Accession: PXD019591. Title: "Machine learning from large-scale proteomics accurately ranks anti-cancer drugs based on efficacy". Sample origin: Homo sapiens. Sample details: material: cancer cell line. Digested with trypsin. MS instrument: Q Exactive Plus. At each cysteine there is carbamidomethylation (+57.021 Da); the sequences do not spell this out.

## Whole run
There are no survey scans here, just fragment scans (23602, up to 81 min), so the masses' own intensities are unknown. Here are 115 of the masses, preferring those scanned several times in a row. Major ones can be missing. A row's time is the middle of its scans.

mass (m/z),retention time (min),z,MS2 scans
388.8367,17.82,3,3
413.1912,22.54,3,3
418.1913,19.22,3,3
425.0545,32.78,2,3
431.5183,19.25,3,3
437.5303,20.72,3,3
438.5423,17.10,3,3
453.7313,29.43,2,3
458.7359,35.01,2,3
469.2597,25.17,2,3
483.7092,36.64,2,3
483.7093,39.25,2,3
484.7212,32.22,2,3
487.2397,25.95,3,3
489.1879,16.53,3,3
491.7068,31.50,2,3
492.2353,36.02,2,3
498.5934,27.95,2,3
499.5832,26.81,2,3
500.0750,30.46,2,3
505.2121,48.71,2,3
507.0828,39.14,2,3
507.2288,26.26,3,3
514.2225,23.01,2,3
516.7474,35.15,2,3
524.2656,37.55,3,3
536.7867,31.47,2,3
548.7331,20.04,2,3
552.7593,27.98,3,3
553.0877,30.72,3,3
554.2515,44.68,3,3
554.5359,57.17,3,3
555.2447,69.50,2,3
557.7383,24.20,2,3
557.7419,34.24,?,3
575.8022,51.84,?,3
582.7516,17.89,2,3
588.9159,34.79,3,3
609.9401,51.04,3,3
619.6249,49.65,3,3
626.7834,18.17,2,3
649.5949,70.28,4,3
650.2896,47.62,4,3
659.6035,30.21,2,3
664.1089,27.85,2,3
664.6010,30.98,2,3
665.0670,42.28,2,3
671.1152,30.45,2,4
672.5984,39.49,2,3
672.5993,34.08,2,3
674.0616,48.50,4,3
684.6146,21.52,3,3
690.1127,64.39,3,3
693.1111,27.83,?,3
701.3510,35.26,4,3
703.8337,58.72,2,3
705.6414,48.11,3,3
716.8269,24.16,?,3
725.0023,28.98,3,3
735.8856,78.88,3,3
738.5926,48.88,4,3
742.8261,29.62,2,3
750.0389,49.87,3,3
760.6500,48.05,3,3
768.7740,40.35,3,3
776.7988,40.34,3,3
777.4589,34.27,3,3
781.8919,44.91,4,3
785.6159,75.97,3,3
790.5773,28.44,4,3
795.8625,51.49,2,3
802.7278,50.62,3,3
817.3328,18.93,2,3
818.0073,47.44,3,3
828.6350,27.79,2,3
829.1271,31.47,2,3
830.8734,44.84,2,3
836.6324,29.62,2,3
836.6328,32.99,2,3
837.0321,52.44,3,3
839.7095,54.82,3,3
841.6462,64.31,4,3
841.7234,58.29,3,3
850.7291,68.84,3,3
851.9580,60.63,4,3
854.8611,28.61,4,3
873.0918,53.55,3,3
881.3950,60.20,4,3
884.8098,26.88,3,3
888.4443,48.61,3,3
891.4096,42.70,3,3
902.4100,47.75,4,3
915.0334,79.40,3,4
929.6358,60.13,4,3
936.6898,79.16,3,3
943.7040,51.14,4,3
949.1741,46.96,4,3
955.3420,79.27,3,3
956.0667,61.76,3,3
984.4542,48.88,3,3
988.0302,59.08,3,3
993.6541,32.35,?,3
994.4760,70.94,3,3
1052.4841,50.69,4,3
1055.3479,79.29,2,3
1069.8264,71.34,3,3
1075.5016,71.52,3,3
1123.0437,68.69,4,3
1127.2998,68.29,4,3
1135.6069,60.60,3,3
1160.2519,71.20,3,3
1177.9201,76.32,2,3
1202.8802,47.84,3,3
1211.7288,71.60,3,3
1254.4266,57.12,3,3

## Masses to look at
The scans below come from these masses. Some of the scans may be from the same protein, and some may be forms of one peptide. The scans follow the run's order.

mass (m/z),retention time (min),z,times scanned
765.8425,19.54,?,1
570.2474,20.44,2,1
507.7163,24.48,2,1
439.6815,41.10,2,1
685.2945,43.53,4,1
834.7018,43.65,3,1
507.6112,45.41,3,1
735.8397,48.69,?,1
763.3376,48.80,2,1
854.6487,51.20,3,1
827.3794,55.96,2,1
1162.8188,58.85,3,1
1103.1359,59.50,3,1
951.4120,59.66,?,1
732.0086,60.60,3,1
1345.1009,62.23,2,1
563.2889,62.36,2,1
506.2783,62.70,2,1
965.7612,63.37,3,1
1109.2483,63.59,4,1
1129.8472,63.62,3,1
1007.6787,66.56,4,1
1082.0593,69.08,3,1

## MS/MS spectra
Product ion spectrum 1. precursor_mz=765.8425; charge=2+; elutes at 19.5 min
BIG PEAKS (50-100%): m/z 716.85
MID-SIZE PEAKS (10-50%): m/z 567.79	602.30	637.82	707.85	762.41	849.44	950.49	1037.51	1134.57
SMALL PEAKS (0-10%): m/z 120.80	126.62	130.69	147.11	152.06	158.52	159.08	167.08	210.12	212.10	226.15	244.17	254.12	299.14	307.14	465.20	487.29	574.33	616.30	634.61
Assigned peaks:
147.11: y1 +K
244.17: y2 +P
487.29: y4 +SR
574.33: y5 +S
762.41: y7 +ST
849.44: y8 +S
950.49: y9 +T
1037.51: y10 +S
1134.57: y11 +P
567.79: y11 2+
159.08: b2 +AS
226.15: y2-H2O
602.30: y12-H3PO4 2+
637.82: y13-H3PO4 2+
212.10: b3-H2O
299.14: b4-H3PO4
716.85: parent-H3PO4 2+
Proposed peptide: ASAS[+79.9663]PSTSSTSSRPK (near certain)
Source protein: Phosphatase and actin regulator 2 (PHACTR2, O75167)

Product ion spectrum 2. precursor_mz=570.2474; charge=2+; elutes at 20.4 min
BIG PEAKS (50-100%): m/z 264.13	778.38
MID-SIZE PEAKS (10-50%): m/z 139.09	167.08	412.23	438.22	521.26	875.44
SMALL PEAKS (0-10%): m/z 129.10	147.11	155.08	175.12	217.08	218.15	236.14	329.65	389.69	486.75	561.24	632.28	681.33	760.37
Assigned peaks:
147.11: y1 +K
218.15: y2 +A
412.23: y4 +GH
264.13: y5 2+ +D
681.33: y7 +GP
778.38: y8 +P
389.69: y8 2+
875.44: y9 +P
438.22: y9 2+
486.75: y10 2+ +P
129.10: y1-H2O
760.37: y8-H2O
167.08: b2-H3PO4
521.26: parent-H3PO4 2+
561.24: parent-H2O 2+
155.08: int. PG
Proposed peptide: S[+79.9663]PPPGPDGHAK (near certain)
Source protein: tRNA (guanine-N(7)-)-methyltransferase non-catalytic subunit WDR4 (WDR4, P57081)

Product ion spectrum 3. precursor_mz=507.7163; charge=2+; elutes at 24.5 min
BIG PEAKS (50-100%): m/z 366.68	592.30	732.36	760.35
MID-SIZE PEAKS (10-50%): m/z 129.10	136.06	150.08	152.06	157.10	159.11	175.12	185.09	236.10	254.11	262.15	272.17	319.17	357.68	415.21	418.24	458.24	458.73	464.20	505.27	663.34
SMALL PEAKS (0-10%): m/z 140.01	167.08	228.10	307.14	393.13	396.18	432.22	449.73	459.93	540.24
Assigned peaks:
175.12: y1 +R
262.15: y2 +S
319.17: y3 +G
418.24: y4 +V
505.27: y5 +S
592.30: y6 +S
663.34: y7 +A
464.20: y9 2+ +PS[+79.9663]
185.09: b2 +SP
732.36: y8-H3PO4
366.68: y8-H3PO4 2+
415.21: y9-H3PO4 2+
167.08: b2-H2O
254.11: b3-H3PO4
157.10: a2
458.73: parent-H3PO4 2+
Proposed peptide: SPS[+79.9663]ASSVGSR (near certain)
Source protein: Transcription intermediary factor 1-alpha (TRIM24, O15164)

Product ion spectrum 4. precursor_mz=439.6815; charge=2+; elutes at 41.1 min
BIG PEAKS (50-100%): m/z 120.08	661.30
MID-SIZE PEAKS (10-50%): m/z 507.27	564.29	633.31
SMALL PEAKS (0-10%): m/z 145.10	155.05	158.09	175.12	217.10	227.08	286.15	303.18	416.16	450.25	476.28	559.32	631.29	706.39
Assigned peaks:
175.12: y1 +R
303.18: y3 +GA
450.25: y4 +F
507.27: y5 +G
564.29: y6 +G
158.09: y1-NH3
286.15: y3-NH3
633.31: y7-H3PO4
217.10: b2-H3PO4
120.08: imm(F)
Proposed peptide: FS[+79.9663]GGFGAR (near certain)
Source protein: ATP-dependent RNA helicase DDX3X (DDX3X, O00571) (or a close relative)

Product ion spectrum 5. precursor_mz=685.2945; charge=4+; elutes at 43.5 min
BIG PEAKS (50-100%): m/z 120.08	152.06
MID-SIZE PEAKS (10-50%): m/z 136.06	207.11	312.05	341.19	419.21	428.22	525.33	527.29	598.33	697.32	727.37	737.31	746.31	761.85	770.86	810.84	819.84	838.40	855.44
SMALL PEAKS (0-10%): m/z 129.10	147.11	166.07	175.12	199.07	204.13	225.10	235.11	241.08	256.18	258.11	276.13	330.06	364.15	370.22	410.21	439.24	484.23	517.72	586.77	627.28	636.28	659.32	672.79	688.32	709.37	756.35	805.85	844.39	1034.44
Assigned peaks:
147.11: y1 +K
204.13: y2 +G
341.19: y3 +H
428.22: y4 +S
527.29: y5 +V
598.33: y6 +A
727.37: y7 +E
855.44: y8 +Q
256.18: b2 +RV
370.22: b3 +N
129.10: y1-H2O
410.21: y4-H2O
709.37: y7-H2O
838.40: y8-NH3
419.21: y8-H2O 2+
120.08: b2-NH3 2+
439.24: b4-H3PO4
1034.44: b9-H3PO4
517.72: b9-H3PO4 2+
746.31: b14-H3PO4 2+
819.84: b15-H3PO4 2+
225.10: int. SH
258.11: int. QE
276.13: int. FQ
364.15: int. SEF
Proposed peptide: RVNS[+79.9663]NGKES[+79.9663]PGSSEFFQEAVSHGK (very likely)
Source protein: Mesoderm induction early response protein 1 (MIER1, Q8N108)

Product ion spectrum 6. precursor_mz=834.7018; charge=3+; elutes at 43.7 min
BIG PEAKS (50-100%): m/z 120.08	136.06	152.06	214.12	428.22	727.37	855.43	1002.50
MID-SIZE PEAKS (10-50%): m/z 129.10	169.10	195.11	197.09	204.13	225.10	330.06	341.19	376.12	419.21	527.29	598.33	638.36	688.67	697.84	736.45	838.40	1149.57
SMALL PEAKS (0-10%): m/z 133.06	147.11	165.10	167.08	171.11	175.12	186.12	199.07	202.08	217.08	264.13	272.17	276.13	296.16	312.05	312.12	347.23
Assigned peaks:
147.11: y1 +K
204.13: y2 +G
341.19: y3 +H
428.22: y4 +S
527.29: y5 +V
598.33: y6 +A
727.37: y7 +E
855.43: y8 +Q
1002.50: y9 +F
1149.57: y10 +F
214.12: b2 +VN
129.10: y1-H2O
838.40: y8-NH3
419.21: y8-H2O 2+
197.09: b2-NH3
186.12: a2
171.11: int. AV
199.07: int. ES-H2O
217.08: int. ES
225.10: int. SH
276.13: int. FQ
120.08: imm(F)
Proposed peptide: VNS[+79.9663]NGKESPGSSEFFQEAVSHGK (toss-up); else VNSNGKES[+79.9663]PGSSEFFQEAVSHGK (long shot); else VNSNGKESPGS[+79.9663]SEFFQEAVSHGK (long shot); else VNSNGKESPGSS[+79.9663]EFFQEAVSHGK (long shot)
Localization is not certain.
Source protein: Mesoderm induction early response protein 1 (MIER1, Q8N108)

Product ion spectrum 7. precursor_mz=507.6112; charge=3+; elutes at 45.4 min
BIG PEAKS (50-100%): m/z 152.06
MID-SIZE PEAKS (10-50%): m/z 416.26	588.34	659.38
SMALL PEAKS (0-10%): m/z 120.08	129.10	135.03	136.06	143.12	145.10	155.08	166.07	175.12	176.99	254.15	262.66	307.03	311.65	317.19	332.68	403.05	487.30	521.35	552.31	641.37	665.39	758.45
Assigned peaks:
175.12: y1 +R
317.19: y3 +AA
416.26: y4 +V
487.30: y5 +A
588.34: y6 +T
659.38: y7 +A
758.45: y8 +V
641.37: y7-H2O
552.31: b6-H3PO4
665.39: b7-H3PO4
Proposed peptide: SGKS[+79.9663]PILVATAVAAR (very likely); else S[+79.9663]GKSPILVATAVAAR (long shot)
Localization is not certain.
Source protein: ATP-dependent RNA helicase DDX3X (DDX3X, O00571) (or a close relative)

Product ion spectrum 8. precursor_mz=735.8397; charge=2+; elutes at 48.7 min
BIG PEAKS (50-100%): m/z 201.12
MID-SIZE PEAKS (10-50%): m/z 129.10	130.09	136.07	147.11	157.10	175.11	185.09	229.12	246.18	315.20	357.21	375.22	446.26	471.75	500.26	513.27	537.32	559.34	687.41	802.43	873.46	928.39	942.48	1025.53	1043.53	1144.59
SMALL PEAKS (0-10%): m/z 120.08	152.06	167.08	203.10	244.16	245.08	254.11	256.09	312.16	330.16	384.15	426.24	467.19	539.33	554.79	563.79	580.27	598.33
Assigned peaks:
147.11: y1 +K
246.18: y2 +V
375.22: y3 +E
446.26: y4 +A
559.34: y5 +I
687.41: y6 +Q
802.43: y7 +D
873.46: y8 +A
229.12: b2 +DI
330.16: b3 +T
129.10: y1-H2O
130.09: y1-NH3
357.21: y3-H2O
942.48: y9-H3PO4
471.75: y9-H3PO4 2+
1043.53: y10-H3PO4
1144.59: y11-H3PO4
312.16: b3-H2O
201.12: a2
185.09: int. TT-H2O
203.10: int. TT
Proposed peptide: DITTS[+79.9663]ADQIAEVK (near certain)
Source protein: Protein phosphatase Slingshot homolog 2 (SSH2, Q76I76)

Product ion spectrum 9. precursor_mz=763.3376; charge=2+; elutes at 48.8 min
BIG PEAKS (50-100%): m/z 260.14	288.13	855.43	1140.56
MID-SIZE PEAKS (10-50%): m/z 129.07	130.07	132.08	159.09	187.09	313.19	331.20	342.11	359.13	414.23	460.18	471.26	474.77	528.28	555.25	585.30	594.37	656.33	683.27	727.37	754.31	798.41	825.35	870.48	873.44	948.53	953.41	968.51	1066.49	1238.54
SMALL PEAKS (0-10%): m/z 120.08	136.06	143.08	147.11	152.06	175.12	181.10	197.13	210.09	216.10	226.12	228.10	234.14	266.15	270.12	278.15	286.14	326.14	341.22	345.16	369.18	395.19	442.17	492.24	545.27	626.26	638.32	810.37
Assigned peaks:
147.11: y1 +K
234.14: y2 +S
331.20: y3 +P
626.26: y6 +GGT[+79.9663]
683.27: y7 +G
754.31: y8 +A
825.35: y9 +A
953.41: y11 +GA
1066.49: y12 +L
1238.54: y14 +GD
288.13: b2 +TW
345.16: b3 +G
460.18: b4 +D
313.19: y3-H2O
414.23: y4-H3PO4
471.26: y5-H3PO4
528.28: y6-H3PO4
585.30: y7-H3PO4
656.33: y8-H3PO4
727.37: y9-H3PO4
798.41: y10-H3PO4
855.43: y11-H3PO4
968.51: y12-H3PO4
1140.56: y14-H3PO4
270.12: b2-H2O
442.17: b4-H2O
555.25: b5-H2O
260.14: a2
129.07: int. GA
143.08: int. AA
286.14: int. GDL
359.13: int. WGD
159.09: imm(W)
Proposed peptide: TWGDLGAAAGGGT[+79.9663]PSK (near certain)
Source protein: cAMP-dependent protein kinase type II-beta regulatory subunit (PRKAR2B, P31323)

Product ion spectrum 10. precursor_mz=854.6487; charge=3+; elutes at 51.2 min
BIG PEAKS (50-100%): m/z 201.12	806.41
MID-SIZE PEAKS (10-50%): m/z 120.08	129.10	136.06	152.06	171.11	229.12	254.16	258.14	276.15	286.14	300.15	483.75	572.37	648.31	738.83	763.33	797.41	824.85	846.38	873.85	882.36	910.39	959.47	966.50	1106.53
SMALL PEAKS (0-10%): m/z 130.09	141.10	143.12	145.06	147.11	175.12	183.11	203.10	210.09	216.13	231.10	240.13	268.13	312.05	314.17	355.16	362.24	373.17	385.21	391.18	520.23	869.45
Assigned peaks:
147.11: y1 +K
276.15: y2 +E
391.18: y3 +D
520.23: y4 +E
648.31: y5 +K
229.12: b2 +DL
286.14: b3 +G
373.17: b4 +S
129.10: y1-H2O
130.09: y1-NH3
846.38: y7-H3PO4
959.47: y8-H3PO4
1106.53: y9-H3PO4
268.13: b3-H2O
355.16: b4-H2O
201.12: a2
258.14: a3
143.12: int. LG-CO
145.06: int. GS
171.11: int. LG
203.10: int. TE-CO
231.10: int. TE
120.08: imm(F)
Proposed peptide: DLGSTEDGDGT[+79.9663]DDFLT[+79.9663]DKEDEK (likely); else DLGST[+79.9663]EDGDGTDDFLT[+79.9663]DKEDEK (long shot); else DLGS[+79.9663]TEDGDGTDDFLT[+79.9663]DKEDEK (long shot)
Localization is not certain.
Source protein: Surfeit locus protein 2 (SURF2, Q15527)

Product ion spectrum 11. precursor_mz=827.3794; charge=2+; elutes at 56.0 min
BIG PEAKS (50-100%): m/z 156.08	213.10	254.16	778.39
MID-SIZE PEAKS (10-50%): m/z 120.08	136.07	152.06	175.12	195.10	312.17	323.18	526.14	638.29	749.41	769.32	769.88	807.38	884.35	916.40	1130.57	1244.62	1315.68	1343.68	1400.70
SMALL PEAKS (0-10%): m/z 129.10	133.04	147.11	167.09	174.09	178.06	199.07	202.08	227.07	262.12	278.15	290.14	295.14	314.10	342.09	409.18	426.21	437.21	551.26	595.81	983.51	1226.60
Assigned peaks:
156.08: y1 +H
213.10: y2 +G
312.17: y3 +V
426.21: y4 +N
807.38: y7 +SFF
254.16: b2 +RP
409.18: y4-NH3
323.18: b3-H3PO4
749.41: b7-H3PO4
916.40: b8-H2O
983.51: b9-H3PO4
1130.57: b10-H3PO4
1244.62: b11-H3PO4
1343.68: b12-H3PO4
1400.70: b13-H3PO4
778.39: parent-H3PO4 2+
262.12: int. FN
295.14: int. FF
120.08: imm(F)
Proposed peptide: RPS[+79.9663]QNAISFFNVGH (near certain)
Source protein: Oxysterol-binding protein-related protein 11 (OSBPL11, Q9BXB4)

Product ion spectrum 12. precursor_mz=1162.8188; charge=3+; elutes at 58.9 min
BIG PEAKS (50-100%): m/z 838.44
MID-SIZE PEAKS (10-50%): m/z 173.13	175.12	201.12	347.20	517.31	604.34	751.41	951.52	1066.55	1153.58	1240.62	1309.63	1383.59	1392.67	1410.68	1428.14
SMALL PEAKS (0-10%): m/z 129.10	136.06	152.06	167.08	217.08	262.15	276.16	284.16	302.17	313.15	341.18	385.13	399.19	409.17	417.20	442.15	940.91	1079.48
Assigned peaks:
175.12: y1 +R
276.16: y2 +T
347.20: y3 +A
517.31: y5 +GI
604.34: y6 +S
751.41: y7 +F
838.44: y8 +S
951.52: y9 +I
1066.55: y10 +D
1153.58: y11 +S
1240.62: y12 +S
201.12: b2 +SL
302.17: b3 +T
417.20: b4 +D
1383.59: b13
1309.63: y13-H3PO4
1410.68: y14-H3PO4
284.16: b3-H2O
399.19: b4-H2O
940.91: b18-H3PO4 2+
173.13: a2
217.08: int. TD
313.15: int. PSQ
Proposed peptide: SLTDPSQESHTEAIS[+79.9663]DAETS[+79.9663]SSDISFSGIATR (toss-up); else SLTDPSQESHTEAIS[+79.9663]DAETSS[+79.9663]SDISFSGIATR (long shot); else SLTDPS[+79.9663]QESHTEAISDAETS[+79.9663]SSDISFSGIATR (long shot); else SLTDPSQES[+79.9663]HTEAISDAETS[+79.9663]SSDISFSGIATR (long shot)
Localization is not certain.
Source protein: Deoxynucleotidyltransferase terminal-interacting protein 2 (DNTTIP2, Q5QJE6)

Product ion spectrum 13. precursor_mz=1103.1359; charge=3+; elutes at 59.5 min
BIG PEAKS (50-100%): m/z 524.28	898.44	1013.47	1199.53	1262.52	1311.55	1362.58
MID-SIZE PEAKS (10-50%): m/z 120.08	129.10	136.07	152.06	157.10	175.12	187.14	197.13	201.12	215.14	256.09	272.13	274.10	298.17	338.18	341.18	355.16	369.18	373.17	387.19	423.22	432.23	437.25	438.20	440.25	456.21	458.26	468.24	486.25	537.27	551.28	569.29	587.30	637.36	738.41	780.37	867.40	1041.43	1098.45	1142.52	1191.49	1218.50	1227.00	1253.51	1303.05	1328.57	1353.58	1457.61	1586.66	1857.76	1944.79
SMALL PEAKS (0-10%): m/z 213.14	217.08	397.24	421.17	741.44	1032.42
Assigned peaks:
175.12: y1 +R
338.18: y2 +Y
437.25: y3 +V
524.28: y4 +S
637.36: y5 +L
738.41: y6 +T
898.44: y7 +C
1013.47: y8 +D
1142.52: y9 +E
1199.53: y10 +G
1328.57: y11 +E
1457.61: y12 +E
1586.66: y13 +E
157.10: b2 +VG
272.13: b3 +D
373.17: b4 +T
486.25: b5 +I
587.30: b6 +T
1311.55: y11-NH3
1857.76: y16-H3PO4
1944.79: y17-H3PO4
1041.43: y18-H3PO4 2+
1098.45: y19-H3PO4 2+
1191.49: y20-H3PO4 2+
1227.00: y21-H3PO4 2+
1262.52: y22-H3PO4 2+
1362.58: y24-H3PO4 2+
355.16: b4-H2O
468.24: b5-H2O
569.29: b6-H2O
129.10: a2
458.26: a5
187.14: int. TI-CO
197.13: int. TI-H2O
201.12: int. TV
215.14: int. TI
217.08: int. DT
256.09: int. GDT-H2O
274.10: int. GDT
387.19: int. GDTI
Proposed peptide: VGDTITVAAWNHSAS[+79.9663]MEEEGEDCTLSVYR (very likely); else VGDTITVAAWNHS[+79.9663]ASMEEEGEDCTLSVYR (long shot)
Localization is not certain.
Source protein: Leucine zipper protein 1 (LUZP1, Q86V48)

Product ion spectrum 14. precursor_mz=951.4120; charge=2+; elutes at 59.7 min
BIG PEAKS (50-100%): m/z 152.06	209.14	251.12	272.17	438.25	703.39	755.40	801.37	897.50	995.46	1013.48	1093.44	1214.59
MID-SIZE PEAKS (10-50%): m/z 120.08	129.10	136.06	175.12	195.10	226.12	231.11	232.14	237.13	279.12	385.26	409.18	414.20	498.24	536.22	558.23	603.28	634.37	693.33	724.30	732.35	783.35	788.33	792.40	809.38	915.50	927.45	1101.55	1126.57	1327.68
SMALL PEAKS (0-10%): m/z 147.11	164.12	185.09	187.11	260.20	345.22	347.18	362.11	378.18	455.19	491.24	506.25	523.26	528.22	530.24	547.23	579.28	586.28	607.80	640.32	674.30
Assigned peaks:
175.12: y1 +R
272.17: y2 +P
536.22: y4 +PS[+79.9663]
732.35: y6 +PV
1093.44: y9 +PPS[+79.9663]
547.23: y9 2+
279.12: b2 +MF
378.18: b3 +V
809.38: b8
438.25: y4-H3PO4
634.37: y6-H3PO4
801.37: y7-H3PO4
995.46: y9-H3PO4
498.24: y9-H3PO4 2+
251.12: a2
362.11: int. PPS[+79.9663]
558.23: int. PPS[+79.9663]PV
120.08: imm(F)
Proposed peptide: MFVSSSGLPPS[+79.9663]PVPS[+79.9663]PR (very likely)
Source protein: PABIR family member 2 (PABIR2, Q7Z309)

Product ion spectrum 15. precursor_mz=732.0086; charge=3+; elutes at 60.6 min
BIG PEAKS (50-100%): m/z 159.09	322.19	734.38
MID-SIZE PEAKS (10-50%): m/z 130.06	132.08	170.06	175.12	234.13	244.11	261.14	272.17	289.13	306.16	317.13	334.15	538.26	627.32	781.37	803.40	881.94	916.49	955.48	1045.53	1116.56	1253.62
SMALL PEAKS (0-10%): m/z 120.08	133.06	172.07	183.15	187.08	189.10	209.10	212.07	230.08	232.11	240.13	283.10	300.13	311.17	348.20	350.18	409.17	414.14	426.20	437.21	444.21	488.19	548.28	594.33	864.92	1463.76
Assigned peaks:
175.12: y1 +R
322.19: y2 +F
437.21: y3 +D
538.26: y4 +T
734.38: y6 +PV
781.37: y13 2+
334.15: b2 +WF
803.40: y7-H3PO4
916.49: y8-H3PO4
1045.53: y9-H3PO4
1116.56: y10-H3PO4
1253.62: y11-H3PO4
627.32: y11-H3PO4 2+
1463.76: y13-H3PO4
881.94: y16-H3PO4 2+
955.48: y17-H3PO4 2+
488.19: b4-NH3
306.16: a2
172.07: int. NG
209.10: int. HA
300.13: int. NGQ
348.20: int. PIH
548.28: int. PIHAE
120.08: imm(F)
159.09: imm(W)
Proposed peptide: WFNGQPIHAELS[+79.9663]PVTDFR (near certain)
Source protein: Splicing factor U2AF 35 kDa subunit (U2AF1, Q01081)

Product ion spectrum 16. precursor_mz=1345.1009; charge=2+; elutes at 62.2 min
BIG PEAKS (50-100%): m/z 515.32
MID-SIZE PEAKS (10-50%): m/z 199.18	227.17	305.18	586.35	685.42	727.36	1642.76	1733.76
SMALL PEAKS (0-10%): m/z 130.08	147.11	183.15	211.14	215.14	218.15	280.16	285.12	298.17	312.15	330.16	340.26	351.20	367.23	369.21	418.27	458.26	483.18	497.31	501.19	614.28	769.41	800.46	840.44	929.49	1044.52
Assigned peaks:
147.11: y1 +K
218.15: y2 +A
305.18: y3 +S
418.27: y4 +L
515.32: y5 +P
586.35: y6 +A
685.42: y7 +V
800.46: y8 +D
929.49: y9 +E
1044.52: y10 +D
227.17: b2 +LI
340.26: b3 +L
130.08: y1-NH3
497.31: y5-H2O
1733.76: y16-H3PO4
769.41: b8-H2O
840.44: b9-H2O
199.18: a2
183.15: int. PL-CO
211.14: int. PL
215.14: int. LT
280.16: int. PLS-H2O
298.17: int. PLS
312.15: int. LTD-H2O
330.16: int. LTD
369.21: int. APLS
Proposed peptide: LILTDSGSAPTFCS[+79.9663]DDEDVAPLSAK (toss-up); else LILTDSGSAPT[+79.9663]FCSDDEDVAPLSAK (long shot); else LILTDSGS[+79.9663]APTFCSDDEDVAPLSAK (long shot)
Localization is not certain.
Source protein: Protein FAM193A (FAM193A, P78312)

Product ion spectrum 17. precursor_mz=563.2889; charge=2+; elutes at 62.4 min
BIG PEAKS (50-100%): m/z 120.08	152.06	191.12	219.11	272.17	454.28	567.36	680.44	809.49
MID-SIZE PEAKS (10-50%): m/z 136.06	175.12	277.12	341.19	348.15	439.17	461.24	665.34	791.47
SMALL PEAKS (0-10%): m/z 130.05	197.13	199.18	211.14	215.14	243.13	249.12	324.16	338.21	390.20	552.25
Assigned peaks: none made
Proposed peptide: unknown

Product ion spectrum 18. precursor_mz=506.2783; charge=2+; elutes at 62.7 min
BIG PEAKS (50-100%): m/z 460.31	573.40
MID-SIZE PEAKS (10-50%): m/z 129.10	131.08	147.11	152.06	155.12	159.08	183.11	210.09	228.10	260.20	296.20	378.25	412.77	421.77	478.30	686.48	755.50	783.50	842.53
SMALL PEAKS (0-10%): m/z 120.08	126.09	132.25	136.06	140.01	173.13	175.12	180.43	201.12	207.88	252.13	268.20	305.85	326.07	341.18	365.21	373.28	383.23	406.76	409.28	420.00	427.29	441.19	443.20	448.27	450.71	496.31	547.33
Assigned peaks:
147.11: y1 +K
260.20: y2 +L
373.28: y3 +L
460.31: y4 +S
573.40: y5 +I
686.48: y6 +L
159.08: b2 +AS
326.07: b3 +S[+79.9663]
129.10: y1-H2O
755.50: y7-H3PO4
378.25: y7-H3PO4 2+
842.53: y8-H3PO4
421.77: y8-H3PO4 2+
228.10: b3-H3PO4
341.18: b4-H3PO4
131.08: a2
173.13: int. IS-CO
183.11: int. IS-H2O
201.12: int. IS
427.29: int. LISL
Proposed peptide: ASS[+79.9663]LISLLK (near certain)
Source protein: Eukaryotic translation initiation factor 4 gamma 2 (EIF4G2, P78344)

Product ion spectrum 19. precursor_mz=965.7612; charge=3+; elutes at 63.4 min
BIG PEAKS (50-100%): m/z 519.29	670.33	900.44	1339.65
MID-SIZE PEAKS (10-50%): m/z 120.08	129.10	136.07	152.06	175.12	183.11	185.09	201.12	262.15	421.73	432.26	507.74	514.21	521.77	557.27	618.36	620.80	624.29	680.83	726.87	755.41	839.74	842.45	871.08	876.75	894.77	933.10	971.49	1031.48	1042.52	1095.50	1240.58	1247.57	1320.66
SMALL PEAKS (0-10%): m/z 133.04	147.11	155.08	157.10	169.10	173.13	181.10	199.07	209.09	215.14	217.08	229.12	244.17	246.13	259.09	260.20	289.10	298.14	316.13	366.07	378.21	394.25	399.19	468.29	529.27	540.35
Assigned peaks:
175.12: y1 +R
262.15: y2 +S
432.26: y4 +GI
519.29: y5 +S
618.36: y6 +V
755.41: y7 +H
378.21: y7 2+
842.45: y8 +S
421.73: y8 2+
971.49: y9 +E
1042.52: y10 +A
521.77: y10 2+
1240.58: y12-H3PO4
620.80: y12-H3PO4 2+
1339.65: y13-H3PO4
670.33: y13-H3PO4 2+
726.87: y14-H3PO4 2+
1031.48: y19-H3PO4 2+
183.11: b2-H3PO4
1247.57: b11-H3PO4
624.29: b11-H3PO4 2+
680.83: b12-H3PO4 2+
933.10: parent-H3PO4 3+
199.07: int. ES-H2O
217.08: int. ES
259.09: int. EE
Proposed peptide: VT[+79.9663]PTKESYTEEIVS[+79.9663]EAESHVSGISR (likely); else VTPT[+79.9663]KESYTEEIVS[+79.9663]EAESHVSGISR (long shot)
Localization is not certain.
Source protein: Deoxynucleotidyltransferase terminal-interacting protein 2 (DNTTIP2, Q5QJE6)

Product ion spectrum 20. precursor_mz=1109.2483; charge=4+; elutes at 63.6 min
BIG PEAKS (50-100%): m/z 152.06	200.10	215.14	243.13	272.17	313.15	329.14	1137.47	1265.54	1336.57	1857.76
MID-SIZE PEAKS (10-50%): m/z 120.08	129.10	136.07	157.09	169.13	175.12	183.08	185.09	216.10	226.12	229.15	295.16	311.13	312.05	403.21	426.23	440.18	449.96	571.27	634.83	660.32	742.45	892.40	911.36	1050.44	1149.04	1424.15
Assigned peaks:
175.12: y1 +R
272.17: y2 +P
403.21: y3 +M
660.32: y5 +QE
1050.44: y8 +CTE
1137.47: y9 +S
1265.54: y11 +GA
1336.57: y12 +A
243.13: b2 +LE
571.27: b5 +AQE
215.14: a2
200.10: int. AQ
216.10: int. SQ
313.15: int. PSQ
329.14: int. EAQ
426.23: int. PSQL
120.08: imm(F)
Proposed peptide: LEAQEMPSQLFTLGASEHS[+79.9663]PLKTPYFDAGASCTEQEMPR (long shot); else LEAQEMPSQLFTLGASEHSPLKT[+79.9663]PYFDAGASCTEQEMPR (long shot); else LEAQEMPS[+79.9663]QLFTLGASEHSPLKTPYFDAGASCTEQEMPR (long shot); else LEAQEMPSQLFTLGASEHSPLKTPY[+79.9663]FDAGASCTEQEMPR (long shot)
Localization is not certain.
Source protein: Nectin-2 (NECTIN2, Q92692), if the peptide is right

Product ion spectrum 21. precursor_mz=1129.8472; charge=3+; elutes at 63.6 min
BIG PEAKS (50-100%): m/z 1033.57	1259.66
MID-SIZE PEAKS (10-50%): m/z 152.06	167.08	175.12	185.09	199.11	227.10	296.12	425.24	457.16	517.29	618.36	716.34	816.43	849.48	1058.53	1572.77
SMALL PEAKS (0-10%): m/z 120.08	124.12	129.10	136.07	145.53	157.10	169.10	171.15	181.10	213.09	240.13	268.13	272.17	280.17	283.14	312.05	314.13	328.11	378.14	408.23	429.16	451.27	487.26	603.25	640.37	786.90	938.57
Assigned peaks:
175.12: y1 +R
451.27: y3 +IY
849.48: y7
425.24: y7 2+
1033.57: y9 +PS
517.29: y9 2+
1259.66: y11 +PE
1572.77: y14 +PSE
786.90: y14 2+
378.14: b3 +IPS[+79.9663]
716.34: b6 +PLQ
280.17: b3-H3PO4
618.36: b6-H3PO4
157.10: int. PS-CO
167.08: int. PS-H2O
181.10: int. TP-H2O
185.09: int. PS
199.11: int. TP
213.09: int. PD
227.10: int. PE
296.12: int. TPD-H2O
314.13: int. TPD
328.11: int. PDD
457.16: int. PDDE
603.25: int. PS[+79.9663]PLQ
Proposed peptide: IPS[+79.9663]PLQPEMQGTPDDEPSEPEPSPSTLIYR (very likely)
Source protein: Protein lin-37 homolog (LIN37, Q96GY3)

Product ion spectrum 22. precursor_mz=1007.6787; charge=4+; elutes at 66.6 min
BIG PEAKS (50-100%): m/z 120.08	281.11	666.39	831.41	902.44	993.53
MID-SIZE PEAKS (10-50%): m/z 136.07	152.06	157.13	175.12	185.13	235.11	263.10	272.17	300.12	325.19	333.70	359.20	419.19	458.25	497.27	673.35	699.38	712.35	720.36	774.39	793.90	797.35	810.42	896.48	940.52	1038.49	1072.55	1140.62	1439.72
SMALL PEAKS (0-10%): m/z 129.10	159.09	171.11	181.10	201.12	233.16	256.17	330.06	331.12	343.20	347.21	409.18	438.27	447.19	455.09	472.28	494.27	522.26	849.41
Assigned peaks:
175.12: y1 +R
272.17: y2 +P
458.25: y3 +W
673.35: y5 +SQ
774.39: y6 +T
831.41: y7 +G
902.44: y8 +A
1072.55: y10 +GL
185.13: b2 +AL
256.17: b3 +A
343.20: b4 +S
712.35: y14-H3PO4 2+
810.42: y16-H3PO4 2+
325.19: b4-H2O
438.27: b5-H2O
157.13: a2
171.11: int. GL
201.12: int. SI
235.11: int. FS
120.08: imm(F)
Proposed peptide: ALASIYS[+79.9663]PDHS[+79.9663]SNNFSSSPSTPVGS[+79.9663]PQGLAGTSQWPR (toss-up); else ALASIY[+79.9663]S[+79.9663]PDHSSNNFSSSPSTPVGS[+79.9663]PQGLAGTSQWPR (long shot)
Localization is not certain.
Source protein: Transcription factor E2-alpha (TCF3, P15923), if the peptide is right

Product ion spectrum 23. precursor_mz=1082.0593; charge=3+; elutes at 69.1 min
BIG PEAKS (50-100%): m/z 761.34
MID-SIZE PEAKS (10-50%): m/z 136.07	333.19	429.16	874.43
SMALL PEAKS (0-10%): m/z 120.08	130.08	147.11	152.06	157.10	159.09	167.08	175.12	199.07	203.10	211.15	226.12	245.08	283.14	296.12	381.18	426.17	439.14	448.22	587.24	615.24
Assigned peaks:
147.11: y1 +K
333.19: y2 +W
448.22: y3 +D
761.34: y6 +PSE
381.18: y6 2+
874.43: y7 +I
426.17: b3 +YFD
130.08: y1-NH3
283.14: a2
211.15: int. IP
245.08: int. ED
429.16: int. PSED
615.24: int. PSEDW
120.08: imm(F)
136.07: imm(Y)
159.09: imm(W)
Proposed peptide: YFDTNS[+79.9663]EVEEES[+79.9663]EEDEDYIPSEDWK (long shot); else YFDT[+79.9663]NSEVEEES[+79.9663]EEDEDYIPSEDWK (long shot); else YFDT[+79.9663]NS[+79.9663]EVEEESEEDEDYIPSEDWK (long shot); else YFDTNSEVEEES[+79.9663]EEDEDY[+79.9663]IPSEDWK (long shot)
Localization is not certain.
Source protein: Mesoderm induction early response protein 1 (MIER1, Q8N108), if the peptide is right

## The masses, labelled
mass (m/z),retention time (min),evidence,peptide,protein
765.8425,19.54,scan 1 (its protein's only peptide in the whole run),ASAS[+79.9663]PSTSSTSSRPK,PHACTR2 (rests on one peptide)
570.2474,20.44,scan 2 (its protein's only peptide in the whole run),S[+79.9663]PPPGPDGHAK,WDR4 (rests on one peptide)
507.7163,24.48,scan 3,SPS[+79.9663]ASSVGSR,TRIM24
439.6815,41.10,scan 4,FS[+79.9663]GGFGAR,DDX3X (or a close relative)
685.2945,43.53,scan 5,RVNS[+79.9663]NGKES[+79.9663]PGSSEFFQEAVSHGK,MIER1
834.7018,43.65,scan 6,VNS[+79.9663]NGKESPGSSEFFQEAVSHGK (site uncertain),MIER1
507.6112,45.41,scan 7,SGKS[+79.9663]PILVATAVAAR (site uncertain),DDX3X (or a close relative)
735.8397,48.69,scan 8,DITTS[+79.9663]ADQIAEVK,SSH2
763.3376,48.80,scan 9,TWGDLGAAAGGGT[+79.9663]PSK,PRKAR2B
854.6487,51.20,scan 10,DLGSTEDGDGT[+79.9663]DDFLT[+79.9663]DKEDEK (site uncertain),SURF2
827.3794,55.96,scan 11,RPS[+79.9663]QNAISFFNVGH,OSBPL11
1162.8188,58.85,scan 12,SLTDPSQESHTEAIS[+79.9663]DAETS[+79.9663]SSDISFSGIATR (site uncertain),DNTTIP2
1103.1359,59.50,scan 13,VGDTITVAAWNHSAS[+79.9663]MEEEGEDCTLSVYR (site uncertain),LUZP1
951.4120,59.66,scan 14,MFVSSSGLPPS[+79.9663]PVPS[+79.9663]PR,PABIR2
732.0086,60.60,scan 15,WFNGQPIHAELS[+79.9663]PVTDFR,U2AF1
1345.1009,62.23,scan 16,LILTDSGSAPTFCS[+79.9663]DDEDVAPLSAK (site uncertain),FAM193A
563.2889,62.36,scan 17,no label,-
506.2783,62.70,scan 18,ASS[+79.9663]LISLLK,EIF4G2
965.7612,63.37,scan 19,VT[+79.9663]PTKESYTEEIVS[+79.9663]EAESHVSGISR (site uncertain),DNTTIP2
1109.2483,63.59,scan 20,LEAQEMPSQLFTLGASEHS[+79.9663]PLKTPYFDAGASCTEQEMPR (only a guess),"NECTIN2, if the peptide is right"
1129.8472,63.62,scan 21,IPS[+79.9663]PLQPEMQGTPDDEPSEPEPSPSTLIYR,LIN37
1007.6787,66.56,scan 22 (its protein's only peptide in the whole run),ALASIYS[+79.9663]PDHS[+79.9663]SNNFSSSPSTPVGS[+79.9663]PQGLAGTSQWPR (uncertain),"TCF3, if the peptide is right (rests on one peptide)"
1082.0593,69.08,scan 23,YFDTNS[+79.9663]EVEEES[+79.9663]EEDEDYIPSEDWK (only a guess),"MIER1, if the peptide is right"

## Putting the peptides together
- Scans 4 and 7: 2 peptides of ATP-dependent RNA helicase DDX3X (DDX3X, O00571). These scans cover residues 489-503 and 593-600 of its 662 residues. Each could also come from a close relative.
- Scans 5 and 6: 2 peptides of Mesoderm induction early response protein 1 (MIER1, Q8N108). These scans cover residues 480-503 of its 512 residues. Scan 23 may belong here too.
- Scans 12 and 19: 2 peptides of Deoxynucleotidyltransferase terminal-interacting protein 2 (DNTTIP2, Q5QJE6). These scans cover residues 128-152 and 170-201 of its 756 residues.